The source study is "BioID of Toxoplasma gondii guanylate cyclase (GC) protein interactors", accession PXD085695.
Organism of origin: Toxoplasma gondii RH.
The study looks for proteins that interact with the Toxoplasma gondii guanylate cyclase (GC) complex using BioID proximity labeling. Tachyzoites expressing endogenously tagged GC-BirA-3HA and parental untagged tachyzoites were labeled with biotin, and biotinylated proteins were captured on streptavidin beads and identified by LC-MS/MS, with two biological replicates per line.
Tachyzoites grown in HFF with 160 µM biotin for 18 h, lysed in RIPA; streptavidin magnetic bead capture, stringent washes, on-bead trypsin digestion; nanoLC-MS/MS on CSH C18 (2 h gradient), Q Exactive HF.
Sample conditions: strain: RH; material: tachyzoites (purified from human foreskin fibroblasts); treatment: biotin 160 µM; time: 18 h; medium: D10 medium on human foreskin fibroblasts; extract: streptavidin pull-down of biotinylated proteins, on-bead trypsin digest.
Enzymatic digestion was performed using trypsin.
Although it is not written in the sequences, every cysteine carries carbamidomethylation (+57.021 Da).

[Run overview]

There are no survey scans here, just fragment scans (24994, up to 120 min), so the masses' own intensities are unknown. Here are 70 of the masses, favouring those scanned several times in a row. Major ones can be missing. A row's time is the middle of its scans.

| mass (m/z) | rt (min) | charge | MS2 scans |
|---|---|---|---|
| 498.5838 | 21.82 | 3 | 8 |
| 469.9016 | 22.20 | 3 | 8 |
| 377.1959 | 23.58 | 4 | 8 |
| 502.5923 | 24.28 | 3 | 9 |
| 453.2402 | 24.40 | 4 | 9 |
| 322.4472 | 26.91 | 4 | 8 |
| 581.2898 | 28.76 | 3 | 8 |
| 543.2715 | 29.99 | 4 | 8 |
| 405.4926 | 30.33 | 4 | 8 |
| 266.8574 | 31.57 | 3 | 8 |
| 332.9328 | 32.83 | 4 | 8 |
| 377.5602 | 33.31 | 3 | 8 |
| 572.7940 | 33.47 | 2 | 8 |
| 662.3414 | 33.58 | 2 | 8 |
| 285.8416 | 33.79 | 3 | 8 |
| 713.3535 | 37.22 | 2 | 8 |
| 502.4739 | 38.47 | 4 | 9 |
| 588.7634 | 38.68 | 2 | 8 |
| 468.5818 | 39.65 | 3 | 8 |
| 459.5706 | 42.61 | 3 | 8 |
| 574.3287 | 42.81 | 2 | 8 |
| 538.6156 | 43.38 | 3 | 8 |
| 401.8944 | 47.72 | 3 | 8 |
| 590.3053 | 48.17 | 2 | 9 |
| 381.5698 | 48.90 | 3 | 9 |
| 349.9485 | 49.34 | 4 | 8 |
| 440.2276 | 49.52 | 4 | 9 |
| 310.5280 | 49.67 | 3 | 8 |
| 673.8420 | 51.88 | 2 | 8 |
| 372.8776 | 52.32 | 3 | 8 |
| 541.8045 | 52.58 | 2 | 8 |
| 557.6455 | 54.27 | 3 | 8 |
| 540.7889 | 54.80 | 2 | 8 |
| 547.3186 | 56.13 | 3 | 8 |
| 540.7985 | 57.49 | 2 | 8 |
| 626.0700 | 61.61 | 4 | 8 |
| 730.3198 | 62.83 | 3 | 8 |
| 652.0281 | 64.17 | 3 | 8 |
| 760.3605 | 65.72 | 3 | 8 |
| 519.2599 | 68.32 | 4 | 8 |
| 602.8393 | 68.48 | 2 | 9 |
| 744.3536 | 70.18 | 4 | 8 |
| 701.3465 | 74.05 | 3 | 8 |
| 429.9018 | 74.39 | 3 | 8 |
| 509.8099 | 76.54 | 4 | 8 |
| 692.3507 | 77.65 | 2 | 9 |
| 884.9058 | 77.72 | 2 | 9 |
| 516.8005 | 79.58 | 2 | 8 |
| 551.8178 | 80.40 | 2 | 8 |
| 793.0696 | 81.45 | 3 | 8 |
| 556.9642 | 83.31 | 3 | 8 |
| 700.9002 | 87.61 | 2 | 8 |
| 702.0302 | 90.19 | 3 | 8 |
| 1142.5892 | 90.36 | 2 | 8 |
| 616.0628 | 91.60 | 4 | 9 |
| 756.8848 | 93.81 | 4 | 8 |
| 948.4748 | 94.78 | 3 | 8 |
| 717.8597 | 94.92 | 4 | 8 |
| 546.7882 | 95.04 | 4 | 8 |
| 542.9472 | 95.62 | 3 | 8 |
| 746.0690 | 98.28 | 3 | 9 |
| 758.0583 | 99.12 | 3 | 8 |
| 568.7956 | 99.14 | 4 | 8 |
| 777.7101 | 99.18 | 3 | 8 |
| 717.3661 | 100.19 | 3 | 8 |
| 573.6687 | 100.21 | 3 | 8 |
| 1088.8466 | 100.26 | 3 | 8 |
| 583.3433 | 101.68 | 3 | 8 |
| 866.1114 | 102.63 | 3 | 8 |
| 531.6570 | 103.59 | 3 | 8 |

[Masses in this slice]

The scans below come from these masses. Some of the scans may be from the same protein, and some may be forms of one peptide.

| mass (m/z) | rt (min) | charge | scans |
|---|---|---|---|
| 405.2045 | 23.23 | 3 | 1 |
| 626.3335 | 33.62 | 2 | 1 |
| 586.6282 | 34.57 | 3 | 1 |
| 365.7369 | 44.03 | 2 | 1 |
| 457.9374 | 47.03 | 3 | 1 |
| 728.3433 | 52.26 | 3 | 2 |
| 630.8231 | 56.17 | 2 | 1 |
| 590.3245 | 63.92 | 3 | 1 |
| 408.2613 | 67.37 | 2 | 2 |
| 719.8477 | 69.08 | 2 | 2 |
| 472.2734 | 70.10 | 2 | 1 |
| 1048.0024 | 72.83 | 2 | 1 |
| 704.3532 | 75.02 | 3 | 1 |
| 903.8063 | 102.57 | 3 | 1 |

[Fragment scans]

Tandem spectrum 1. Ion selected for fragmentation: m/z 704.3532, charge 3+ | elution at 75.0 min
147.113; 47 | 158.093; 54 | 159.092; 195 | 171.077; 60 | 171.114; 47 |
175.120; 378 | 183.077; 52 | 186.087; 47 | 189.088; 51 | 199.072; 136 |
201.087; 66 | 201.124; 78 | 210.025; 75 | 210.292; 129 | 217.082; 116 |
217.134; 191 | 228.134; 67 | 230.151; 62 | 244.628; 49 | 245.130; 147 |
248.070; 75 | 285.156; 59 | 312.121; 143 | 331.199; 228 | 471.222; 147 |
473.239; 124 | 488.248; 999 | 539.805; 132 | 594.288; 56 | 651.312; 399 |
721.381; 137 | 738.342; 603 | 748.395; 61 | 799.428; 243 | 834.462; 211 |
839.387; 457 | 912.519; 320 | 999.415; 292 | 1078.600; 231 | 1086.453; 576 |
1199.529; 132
Fragment ions: 158.093 y(1)-NH3; 171.077 int. TS-H2O; 171.114 int. GL; 175.120 y(1); 189.088 int. TS; 199.072 int. SE-H2O; 201.124 int. LS; 217.082 int. SE; 228.134 int. LN; 230.151 b(2); 244.628 y(4) 2+; 248.070 int. SC; 285.156 int. GLN; 471.222 y(4)-NH3; 488.248 y(4); 651.312 y(5); 738.342 y(6); 799.428 b(8); 839.387 y(7); 912.519 b(9); 999.415 y(8); 1086.453 y(9); 1199.529 y(10)
Matches:
  TKDGLNLGILSCTSYPSER: 0.99
From: Putative transmembrane protein (BN1205_066140, B9PMC6)

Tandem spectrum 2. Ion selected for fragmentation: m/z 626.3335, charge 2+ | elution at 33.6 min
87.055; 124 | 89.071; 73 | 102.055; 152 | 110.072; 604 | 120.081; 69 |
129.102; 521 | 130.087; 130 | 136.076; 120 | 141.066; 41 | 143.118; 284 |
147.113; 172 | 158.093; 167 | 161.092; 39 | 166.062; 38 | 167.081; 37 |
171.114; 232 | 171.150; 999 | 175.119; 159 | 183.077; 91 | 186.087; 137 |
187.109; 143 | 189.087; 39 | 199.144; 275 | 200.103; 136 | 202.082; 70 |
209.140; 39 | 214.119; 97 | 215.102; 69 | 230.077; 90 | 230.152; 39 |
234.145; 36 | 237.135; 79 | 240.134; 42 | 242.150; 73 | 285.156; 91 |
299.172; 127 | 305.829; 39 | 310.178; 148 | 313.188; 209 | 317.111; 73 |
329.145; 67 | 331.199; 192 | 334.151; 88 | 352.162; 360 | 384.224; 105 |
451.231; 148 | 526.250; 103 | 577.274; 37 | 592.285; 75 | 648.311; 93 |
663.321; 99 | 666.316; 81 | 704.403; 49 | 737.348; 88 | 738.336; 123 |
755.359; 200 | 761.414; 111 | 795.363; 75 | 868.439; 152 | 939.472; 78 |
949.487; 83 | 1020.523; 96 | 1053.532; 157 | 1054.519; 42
Fragment ions: 87.055 immonium N; 102.055 immonium E; 129.102 y(1)-H2O; 130.087 y(1)-NH3; 136.076 immonium Y; 147.113 y(1); 171.150 a(2); 199.144 b(2); 285.156 int. VNA; 299.172 int. NAI; 310.178 y(2); 313.188 b(3); 384.224 b(4); 526.250 y(4); 737.348 y(6)-H2O; 738.336 y(6)-NH3; 755.359 y(6); 868.439 y(7); 939.472 y(8); 1053.532 y(9)
Matches:
  VVNAIQTSEYK: 0.99
From: Tubulin gamma chain (BN1205_067890, A0A125YV55)
Probably co-isolated: DVHVGSAETSNDVAVASTGSGTKPSK, charge 4, m/z 626.06; its peaks: 215.102 b(2); 234.145 y(2); 331.199 y(3); 352.162 b(3); 451.231 b(4); 761.414 y(8); 795.363 b(8)

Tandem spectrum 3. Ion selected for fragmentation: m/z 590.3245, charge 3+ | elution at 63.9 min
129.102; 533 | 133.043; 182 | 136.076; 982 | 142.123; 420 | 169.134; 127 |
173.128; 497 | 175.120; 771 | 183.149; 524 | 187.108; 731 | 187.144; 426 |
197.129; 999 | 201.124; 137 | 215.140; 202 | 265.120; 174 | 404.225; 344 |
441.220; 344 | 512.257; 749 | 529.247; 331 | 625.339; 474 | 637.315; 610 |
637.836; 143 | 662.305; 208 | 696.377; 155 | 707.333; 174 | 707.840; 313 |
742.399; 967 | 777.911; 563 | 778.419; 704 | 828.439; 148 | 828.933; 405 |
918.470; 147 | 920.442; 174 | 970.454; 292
Fragment ions: 175.120 y(1); 187.144 a(2); 197.129 b(2)-H2O; 215.140 b(2); 404.225 y(3); 662.305 y(5); 742.399 y(12) 2+; 777.911 y(13) 2+; 778.419 y(13) 2+ isotope; 828.439 y(14) 2+
Matches:
  LTAPIQVLRDEETQR: 0.90
From: Uncharacterized protein (TGRH88_042170, A0A7J6K115)

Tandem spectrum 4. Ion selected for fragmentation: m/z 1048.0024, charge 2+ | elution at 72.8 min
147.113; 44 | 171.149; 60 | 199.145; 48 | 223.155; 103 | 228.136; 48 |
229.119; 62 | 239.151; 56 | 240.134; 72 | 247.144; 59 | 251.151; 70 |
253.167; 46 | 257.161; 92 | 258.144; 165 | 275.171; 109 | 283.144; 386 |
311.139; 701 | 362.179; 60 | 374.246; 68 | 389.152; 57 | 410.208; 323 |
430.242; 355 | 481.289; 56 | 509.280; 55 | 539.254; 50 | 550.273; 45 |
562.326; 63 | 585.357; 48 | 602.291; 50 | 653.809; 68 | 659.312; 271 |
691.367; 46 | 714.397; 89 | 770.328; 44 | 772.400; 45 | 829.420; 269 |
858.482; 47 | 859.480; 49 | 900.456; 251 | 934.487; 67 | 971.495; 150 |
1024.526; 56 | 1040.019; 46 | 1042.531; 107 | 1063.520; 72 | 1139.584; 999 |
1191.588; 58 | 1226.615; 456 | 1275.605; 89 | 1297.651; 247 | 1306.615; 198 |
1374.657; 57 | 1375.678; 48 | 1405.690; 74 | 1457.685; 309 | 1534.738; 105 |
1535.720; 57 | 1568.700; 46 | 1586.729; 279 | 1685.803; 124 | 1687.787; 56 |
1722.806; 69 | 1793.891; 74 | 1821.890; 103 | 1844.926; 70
Fragment ions: 171.149 int. VV-CO; 199.145 int. VV; 228.136 int. GIG; 229.119 int. VE; 240.134 int. PAA; 247.144 int. FV; 283.144 a(2); 311.139 b(2); 389.152 int. VEC; 410.208 b(3); 430.242 y(4); 509.280 b(4); 602.291 y(6); 659.312 y(7); 772.400 y(8); 829.420 y(9); 900.456 y(10); 971.495 y(11); 1024.526 y(12)-H2O; 1042.531 y(12); 1139.584 y(13); 1226.615 y(14); 1297.651 y(15); 1457.685 y(16); 1586.729 y(17); 1685.803 y(18)
Matches:
  YFVVECASPAAAGIGGDSARP: 0.99
From: Uncharacterized protein (TGRH88_042170, A0A7J6K115)

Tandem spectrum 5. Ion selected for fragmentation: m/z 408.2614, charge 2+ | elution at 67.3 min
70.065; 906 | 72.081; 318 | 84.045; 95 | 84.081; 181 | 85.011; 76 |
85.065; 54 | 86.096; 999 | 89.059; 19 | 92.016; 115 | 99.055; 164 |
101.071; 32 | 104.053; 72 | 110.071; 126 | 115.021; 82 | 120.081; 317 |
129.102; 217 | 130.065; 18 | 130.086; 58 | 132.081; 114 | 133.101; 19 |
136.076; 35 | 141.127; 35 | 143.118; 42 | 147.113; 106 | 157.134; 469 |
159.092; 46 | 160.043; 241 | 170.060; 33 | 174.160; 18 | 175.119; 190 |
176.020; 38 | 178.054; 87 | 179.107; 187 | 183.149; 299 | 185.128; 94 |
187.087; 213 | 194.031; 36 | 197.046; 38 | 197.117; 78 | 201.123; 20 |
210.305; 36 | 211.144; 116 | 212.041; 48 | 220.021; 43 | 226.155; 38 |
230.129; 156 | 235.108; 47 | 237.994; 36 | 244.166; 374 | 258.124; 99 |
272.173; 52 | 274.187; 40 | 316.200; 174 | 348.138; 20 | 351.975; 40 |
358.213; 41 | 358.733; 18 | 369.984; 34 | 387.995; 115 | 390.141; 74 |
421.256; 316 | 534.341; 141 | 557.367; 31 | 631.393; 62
Fragment ions: 70.065 immonium P; 72.081 immonium V; 86.096 immonium L/I; 120.081 immonium F; 157.134 a(2); 175.119 y(1); 183.149 int. LP-CO; 185.128 b(2); 211.144 int. LP; 274.187 y(2); 316.200 y(5) 2+; 358.213 int. PLF; 421.256 y(3); 534.341 y(4); 631.393 y(5)
Matches:
  ALPLFVR: 0.98
From: Uncharacterized protein (TGRH88_042170, A0A7J6K115)

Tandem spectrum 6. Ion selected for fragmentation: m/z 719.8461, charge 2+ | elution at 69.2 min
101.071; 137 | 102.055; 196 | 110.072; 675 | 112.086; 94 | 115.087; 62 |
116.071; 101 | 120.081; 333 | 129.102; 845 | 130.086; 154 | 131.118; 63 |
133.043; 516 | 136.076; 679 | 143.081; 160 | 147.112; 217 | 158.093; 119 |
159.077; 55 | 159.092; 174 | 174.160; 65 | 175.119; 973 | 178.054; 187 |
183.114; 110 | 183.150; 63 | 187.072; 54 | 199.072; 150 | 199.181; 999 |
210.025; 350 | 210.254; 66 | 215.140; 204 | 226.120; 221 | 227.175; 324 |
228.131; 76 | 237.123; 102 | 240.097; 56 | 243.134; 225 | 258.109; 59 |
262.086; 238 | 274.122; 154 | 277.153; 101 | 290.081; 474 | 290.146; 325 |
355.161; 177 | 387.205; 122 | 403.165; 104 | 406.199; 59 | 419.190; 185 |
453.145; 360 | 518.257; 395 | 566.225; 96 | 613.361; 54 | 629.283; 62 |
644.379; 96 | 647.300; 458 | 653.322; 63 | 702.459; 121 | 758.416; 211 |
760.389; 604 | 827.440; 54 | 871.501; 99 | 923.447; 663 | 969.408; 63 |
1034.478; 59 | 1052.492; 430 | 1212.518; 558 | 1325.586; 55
Fragment ions: 102.055 immonium E; 112.086 immonium R-NH3; 133.043 immonium C(cam); 136.076 immonium Y; 158.093 y(1)-NH3; 175.119 y(1); 199.181 a(2); 215.140 int. LE-CO; 227.175 b(2); 243.134 int. LE; 262.086 int. CE-CO; 274.122 int. LC; 277.153 int. YL; 290.081 int. CE; 290.146 y(2); 387.205 b(3); 403.165 int. LCE; 406.199 int. EYL; 419.190 y(3); 453.145 int. CEY; 518.257 y(4); 566.225 int. LCEY; 629.283 y(5)-H2O; 647.300 y(5); 760.389 y(6); 923.447 y(7); 1034.478 y(8)-H2O; 1052.492 y(8); 1212.518 y(9); 1325.586 y(10)
Matches:
  ILCEYLEVEDR: 0.99
From: Lysine decarboxylase domain-containing protein (BN1205_060750, B9Q6L3)

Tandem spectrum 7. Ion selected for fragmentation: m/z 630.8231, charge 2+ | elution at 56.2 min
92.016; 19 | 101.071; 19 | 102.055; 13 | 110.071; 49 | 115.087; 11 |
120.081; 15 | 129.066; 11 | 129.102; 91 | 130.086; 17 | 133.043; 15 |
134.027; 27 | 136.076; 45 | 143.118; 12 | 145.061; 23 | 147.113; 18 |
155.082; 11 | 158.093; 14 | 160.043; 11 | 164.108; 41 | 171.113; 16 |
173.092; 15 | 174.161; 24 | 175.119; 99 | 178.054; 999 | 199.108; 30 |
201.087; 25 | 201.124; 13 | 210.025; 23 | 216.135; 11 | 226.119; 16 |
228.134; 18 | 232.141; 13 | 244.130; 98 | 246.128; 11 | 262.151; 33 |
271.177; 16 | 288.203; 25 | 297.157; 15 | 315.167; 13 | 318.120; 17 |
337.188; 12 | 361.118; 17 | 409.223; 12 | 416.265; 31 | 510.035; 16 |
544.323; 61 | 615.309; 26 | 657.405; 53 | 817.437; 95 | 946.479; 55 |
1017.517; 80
Fragment ions: 101.071 immonium Q; 102.055 immonium E; 133.043 immonium C(cam); 145.061 b(2); 158.093 y(1)-NH3; 175.119 y(1); 216.135 a(3); 226.119 b(3)-H2O; 228.134 int. GVA; 244.130 b(3); 271.177 y(2)-NH3; 288.203 y(2); 297.157 b(4)-H2O; 315.167 b(4); 361.118 int. AEC; 409.223 y(6) 2+; 416.265 y(3); 544.323 y(4); 657.405 y(5); 817.437 y(6); 946.479 y(7); 1017.517 y(8)
Matches:
  SGVAECLQQLR: 0.99
From: Putative transmembrane protein (BN1205_066140, B9PMC6)

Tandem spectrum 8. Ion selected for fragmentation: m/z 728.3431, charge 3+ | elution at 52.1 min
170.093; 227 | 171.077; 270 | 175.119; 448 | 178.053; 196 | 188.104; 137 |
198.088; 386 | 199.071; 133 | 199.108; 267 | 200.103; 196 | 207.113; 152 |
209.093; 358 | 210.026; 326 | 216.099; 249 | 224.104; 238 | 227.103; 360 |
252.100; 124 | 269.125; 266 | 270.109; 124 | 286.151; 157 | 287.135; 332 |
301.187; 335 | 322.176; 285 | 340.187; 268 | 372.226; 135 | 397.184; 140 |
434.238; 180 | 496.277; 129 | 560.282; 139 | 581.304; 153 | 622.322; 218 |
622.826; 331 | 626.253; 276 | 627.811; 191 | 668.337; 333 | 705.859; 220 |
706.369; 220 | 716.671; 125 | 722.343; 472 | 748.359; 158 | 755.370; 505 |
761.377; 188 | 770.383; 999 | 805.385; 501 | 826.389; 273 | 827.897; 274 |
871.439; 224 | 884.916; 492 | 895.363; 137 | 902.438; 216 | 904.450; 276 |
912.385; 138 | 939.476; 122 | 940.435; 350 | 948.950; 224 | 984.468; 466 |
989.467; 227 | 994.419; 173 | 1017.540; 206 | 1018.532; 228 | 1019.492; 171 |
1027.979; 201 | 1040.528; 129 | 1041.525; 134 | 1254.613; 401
Fragment ions: 175.119 y(1); 188.104 a(2); 198.088 b(2)-H2O; 199.071 b(2)-NH3; 200.103 int. AQ; 216.099 b(2); 269.125 b(3)-H2O; 270.109 b(3)-NH3; 286.151 int. ER; 287.135 b(3); 397.184 b(4)-H2O; 434.238 y(4); 581.304 y(5); 626.253 b(6)-H2O; 627.811 y(12) 2+; 668.337 y(6); 705.859 y(13) 2+; 722.343 prec-H2O 3+; 755.370 y(7); 761.377 y(14)-H2O 2+; 770.383 y(14) 2+; 827.897 y(15) 2+; 884.916 y(16) 2+; 902.438 y(8); 912.385 b(8)-NH3; 940.435 y(17)-NH3 2+; 948.950 y(17) 2+; 984.468 y(18) 2+; 989.467 y(9); 1027.979 y(19) 2+; 1254.613 y(12)
Matches:
  QSAQNDERPPASFSSFTSAR: 0.99
From: Uncharacterized protein (TGRH88_042170, A0A7J6K115)

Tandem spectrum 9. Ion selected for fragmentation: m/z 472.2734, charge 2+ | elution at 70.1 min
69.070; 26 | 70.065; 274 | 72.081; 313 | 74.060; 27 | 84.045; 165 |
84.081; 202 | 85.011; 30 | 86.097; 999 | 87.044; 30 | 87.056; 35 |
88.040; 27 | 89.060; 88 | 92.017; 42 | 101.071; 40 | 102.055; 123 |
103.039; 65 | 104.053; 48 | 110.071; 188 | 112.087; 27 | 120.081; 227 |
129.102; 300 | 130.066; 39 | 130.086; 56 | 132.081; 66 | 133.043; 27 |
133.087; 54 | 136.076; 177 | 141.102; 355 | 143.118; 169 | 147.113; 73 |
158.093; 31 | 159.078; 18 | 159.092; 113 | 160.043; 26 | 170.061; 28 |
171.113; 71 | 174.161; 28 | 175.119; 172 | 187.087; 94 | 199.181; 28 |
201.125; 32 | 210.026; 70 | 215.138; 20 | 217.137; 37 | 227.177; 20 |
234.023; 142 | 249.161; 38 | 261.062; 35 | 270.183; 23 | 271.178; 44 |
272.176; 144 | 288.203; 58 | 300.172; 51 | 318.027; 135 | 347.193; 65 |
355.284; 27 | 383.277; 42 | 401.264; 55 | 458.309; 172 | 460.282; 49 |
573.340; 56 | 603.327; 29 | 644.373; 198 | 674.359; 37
Fragment ions: 72.081 immonium V; 86.097 immonium L/I; 88.040 immonium D; 112.087 immonium R-NH3; 158.093 y(1)-NH3; 159.092 immonium W; 175.119 y(1); 271.178 y(2)-NH3; 272.176 a(2); 288.203 y(2); 300.172 b(2); 458.309 y(4); 573.340 y(5); 644.373 y(6)
Matches:
  LWADAVLR: 0.98
From: Trehalose-6-phosphate synthase domain-containing protein (BN1205_054550, B9QHQ6)

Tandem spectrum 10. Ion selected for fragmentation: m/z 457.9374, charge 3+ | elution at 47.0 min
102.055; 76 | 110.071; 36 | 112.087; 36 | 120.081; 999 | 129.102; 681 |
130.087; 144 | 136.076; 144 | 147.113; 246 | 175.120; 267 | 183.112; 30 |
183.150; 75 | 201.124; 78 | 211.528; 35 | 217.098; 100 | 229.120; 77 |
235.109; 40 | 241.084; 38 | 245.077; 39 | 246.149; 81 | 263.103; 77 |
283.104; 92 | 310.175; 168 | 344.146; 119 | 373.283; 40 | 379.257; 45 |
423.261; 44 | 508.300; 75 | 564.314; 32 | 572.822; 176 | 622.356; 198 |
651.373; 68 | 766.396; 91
Fragment ions: 102.055 immonium E; 112.087 immonium R-NH3; 175.120 y(1); 379.257 y(6) 2+; 508.300 y(8) 2+; 564.314 y(9)-NH3 2+; 572.822 y(9) 2+; 622.356 y(10) 2+
Matches:
  KVEEELSLLRR: 0.99
From: Dense granule protein 3 (GRA3, B6KEU8)

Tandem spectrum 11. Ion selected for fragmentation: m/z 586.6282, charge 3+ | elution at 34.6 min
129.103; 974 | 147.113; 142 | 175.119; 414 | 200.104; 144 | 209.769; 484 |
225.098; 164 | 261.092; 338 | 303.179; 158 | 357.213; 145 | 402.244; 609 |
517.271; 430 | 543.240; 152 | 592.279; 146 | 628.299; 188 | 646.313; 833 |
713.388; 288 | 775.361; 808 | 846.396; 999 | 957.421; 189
Fragment ions: 175.119 y(1); 200.104 int. AQ; 303.179 y(2); 357.213 b(3); 402.244 y(3); 517.271 y(4); 628.299 y(5)-H2O; 646.313 y(5); 713.388 b(7); 775.361 y(6); 846.396 y(7); 957.421 y(8)-NH3
Matches:
  LKDPSTAAQAEEDVQR: 0.98
From: Lysine decarboxylase domain-containing protein (BN1205_060750, B9Q6L3)

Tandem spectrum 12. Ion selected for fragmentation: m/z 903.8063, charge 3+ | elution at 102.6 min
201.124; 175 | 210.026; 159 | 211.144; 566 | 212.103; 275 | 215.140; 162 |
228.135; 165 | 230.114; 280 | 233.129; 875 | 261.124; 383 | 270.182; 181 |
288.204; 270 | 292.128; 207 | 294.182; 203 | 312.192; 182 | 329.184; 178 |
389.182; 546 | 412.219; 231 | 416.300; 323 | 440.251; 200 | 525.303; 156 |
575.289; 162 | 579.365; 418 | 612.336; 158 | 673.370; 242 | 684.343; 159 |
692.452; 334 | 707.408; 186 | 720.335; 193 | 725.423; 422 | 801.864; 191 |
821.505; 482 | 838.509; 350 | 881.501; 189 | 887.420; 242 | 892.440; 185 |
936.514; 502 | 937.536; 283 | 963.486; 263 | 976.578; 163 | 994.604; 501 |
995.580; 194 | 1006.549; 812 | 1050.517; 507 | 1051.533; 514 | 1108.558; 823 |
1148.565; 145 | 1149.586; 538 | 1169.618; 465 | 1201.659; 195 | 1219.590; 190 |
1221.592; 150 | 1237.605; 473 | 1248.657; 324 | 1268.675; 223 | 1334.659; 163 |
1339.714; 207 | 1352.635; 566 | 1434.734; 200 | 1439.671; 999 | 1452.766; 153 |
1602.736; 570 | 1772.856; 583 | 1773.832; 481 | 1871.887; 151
Fragment ions: 211.144 b(2); 212.103 int. TQ-H2O; 215.140 int. LT; 230.114 int. TQ; 270.182 int. LVG; 288.204 y(2); 294.182 int. PLT-H2O; 312.192 int. PLT; 416.300 y(3); 440.251 int. PLTQ; 579.365 y(4); 612.336 int. PLTQTA; 692.452 y(5); 707.408 b(7)-H2O; 720.335 y(12) 2+; 725.423 b(7); 801.864 y(13) 2+; 838.509 b(8); 936.514 y(7); 976.578 b(10)-H2O; 994.604 b(10); 1051.533 y(8); 1108.558 y(9); 1219.590 y(10)-H2O; 1237.605 y(10); 1352.635 y(11); 1439.671 y(12); 1602.736 y(13); 1772.856 y(15); 1871.887 y(16)
Matches:
  LPLTQTALVGLYSDEGDDELYKLR: 0.98
From: Putative transmembrane protein (BN1205_066140, B9PMC6)

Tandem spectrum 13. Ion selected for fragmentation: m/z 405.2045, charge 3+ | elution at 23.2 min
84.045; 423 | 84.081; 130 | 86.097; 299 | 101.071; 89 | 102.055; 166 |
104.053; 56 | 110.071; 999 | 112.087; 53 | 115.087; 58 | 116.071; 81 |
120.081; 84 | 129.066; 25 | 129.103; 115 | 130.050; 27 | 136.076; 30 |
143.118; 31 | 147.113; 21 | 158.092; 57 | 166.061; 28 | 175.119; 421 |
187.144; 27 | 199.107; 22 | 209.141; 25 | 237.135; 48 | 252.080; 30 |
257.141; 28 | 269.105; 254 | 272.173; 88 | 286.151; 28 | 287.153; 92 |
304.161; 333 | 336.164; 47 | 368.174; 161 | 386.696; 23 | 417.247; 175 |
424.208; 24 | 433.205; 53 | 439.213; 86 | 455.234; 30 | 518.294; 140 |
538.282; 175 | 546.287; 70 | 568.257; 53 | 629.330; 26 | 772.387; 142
Fragment ions: 84.045 immonium E-H2O; 86.097 immonium L/I; 101.071 immonium Q; 102.055 immonium E; 104.053 immonium M; 110.071 immonium H; 112.087 immonium R-NH3; 158.092 y(1)-NH3; 175.119 y(1); 209.141 int. HV-CO; 237.135 int. HV; 269.105 b(2); 286.151 y(2)-H2O; 304.161 y(2); 368.174 b(3); 417.247 y(3); 439.213 b(4); 518.294 y(4); 568.257 b(5); 629.330 y(5)-NH3
Matches:
  MHVAEQTLER: 0.99
From: Uncharacterized protein (TGRH88_042170, A0A7J6K115)

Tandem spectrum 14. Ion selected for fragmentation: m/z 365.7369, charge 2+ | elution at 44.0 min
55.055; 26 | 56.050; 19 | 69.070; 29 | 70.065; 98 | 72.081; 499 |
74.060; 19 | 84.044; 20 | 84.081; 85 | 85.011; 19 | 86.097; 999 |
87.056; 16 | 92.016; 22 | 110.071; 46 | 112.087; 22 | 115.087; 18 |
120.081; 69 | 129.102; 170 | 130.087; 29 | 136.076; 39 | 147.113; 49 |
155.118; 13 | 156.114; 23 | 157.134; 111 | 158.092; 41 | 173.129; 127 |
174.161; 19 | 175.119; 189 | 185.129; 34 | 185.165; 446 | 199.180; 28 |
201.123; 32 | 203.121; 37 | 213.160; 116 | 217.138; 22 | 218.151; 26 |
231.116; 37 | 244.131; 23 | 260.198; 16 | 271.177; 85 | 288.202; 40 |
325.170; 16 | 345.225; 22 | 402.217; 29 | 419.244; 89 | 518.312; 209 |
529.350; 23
Fragment ions: nothing assigned
Matches: not identified

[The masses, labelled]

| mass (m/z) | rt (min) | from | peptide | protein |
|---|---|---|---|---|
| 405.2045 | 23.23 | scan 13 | MHVAEQTLER | Uncharacterized protein (A0A7J6K115) |
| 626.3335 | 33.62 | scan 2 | VVNAIQTSEYK | Tubulin gamma chain (A0A125YV55) |
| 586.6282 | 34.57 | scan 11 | LKDPSTAAQAEEDVQR | Lysine decarboxylase domain-containing protein (B9Q6L3) |
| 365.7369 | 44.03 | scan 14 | not assigned | - |
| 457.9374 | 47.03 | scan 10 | KVEEELSLLRR | GRA3 |
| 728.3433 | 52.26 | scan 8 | QSAQNDERPPASFSSFTSAR | Uncharacterized protein (A0A7J6K115) |
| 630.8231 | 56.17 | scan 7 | SGVAECLQQLR | Putative transmembrane protein (B9PMC6) |
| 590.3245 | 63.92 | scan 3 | LTAPIQVLRDEETQR | Uncharacterized protein (A0A7J6K115) |
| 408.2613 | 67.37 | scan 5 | ALPLFVR | Uncharacterized protein (A0A7J6K115) |
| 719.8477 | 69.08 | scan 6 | ILCEYLEVEDR | Lysine decarboxylase domain-containing protein (B9Q6L3) |
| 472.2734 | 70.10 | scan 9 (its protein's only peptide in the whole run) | LWADAVLR | Trehalose-6-phosphate synthase domain-containing protein (B9QHQ6) (rests on one peptide) |
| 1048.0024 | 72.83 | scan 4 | YFVVECASPAAAGIGGDSARP | Uncharacterized protein (A0A7J6K115) |
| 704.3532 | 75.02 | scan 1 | TKDGLNLGILSCTSYPSER | Putative transmembrane protein (B9PMC6) |
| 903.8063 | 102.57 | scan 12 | LPLTQTALVGLYSDEGDDELYKLR | Putative transmembrane protein (B9PMC6) |

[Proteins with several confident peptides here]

- Scans 1, 7 and 12: 3 peptides of Putative transmembrane protein (BN1205_066140, B9PMC6). These scans cover residues 108-126 and 168-202 of its 691 residues.
- Scans 3, 4, 5, 8 and 13: 5 peptides of Uncharacterized protein (TGRH88_042170, A0A7J6K115). These scans cover residues 590-596, 833-847, 1001-1020, 1057-1066 and 1525-1545 of its 1545 residues.
- Scans 6 and 11: 2 peptides of Lysine decarboxylase domain-containing protein (BN1205_060750, B9Q6L3). These scans cover residues 73-83 and 118-133 of its 397 residues.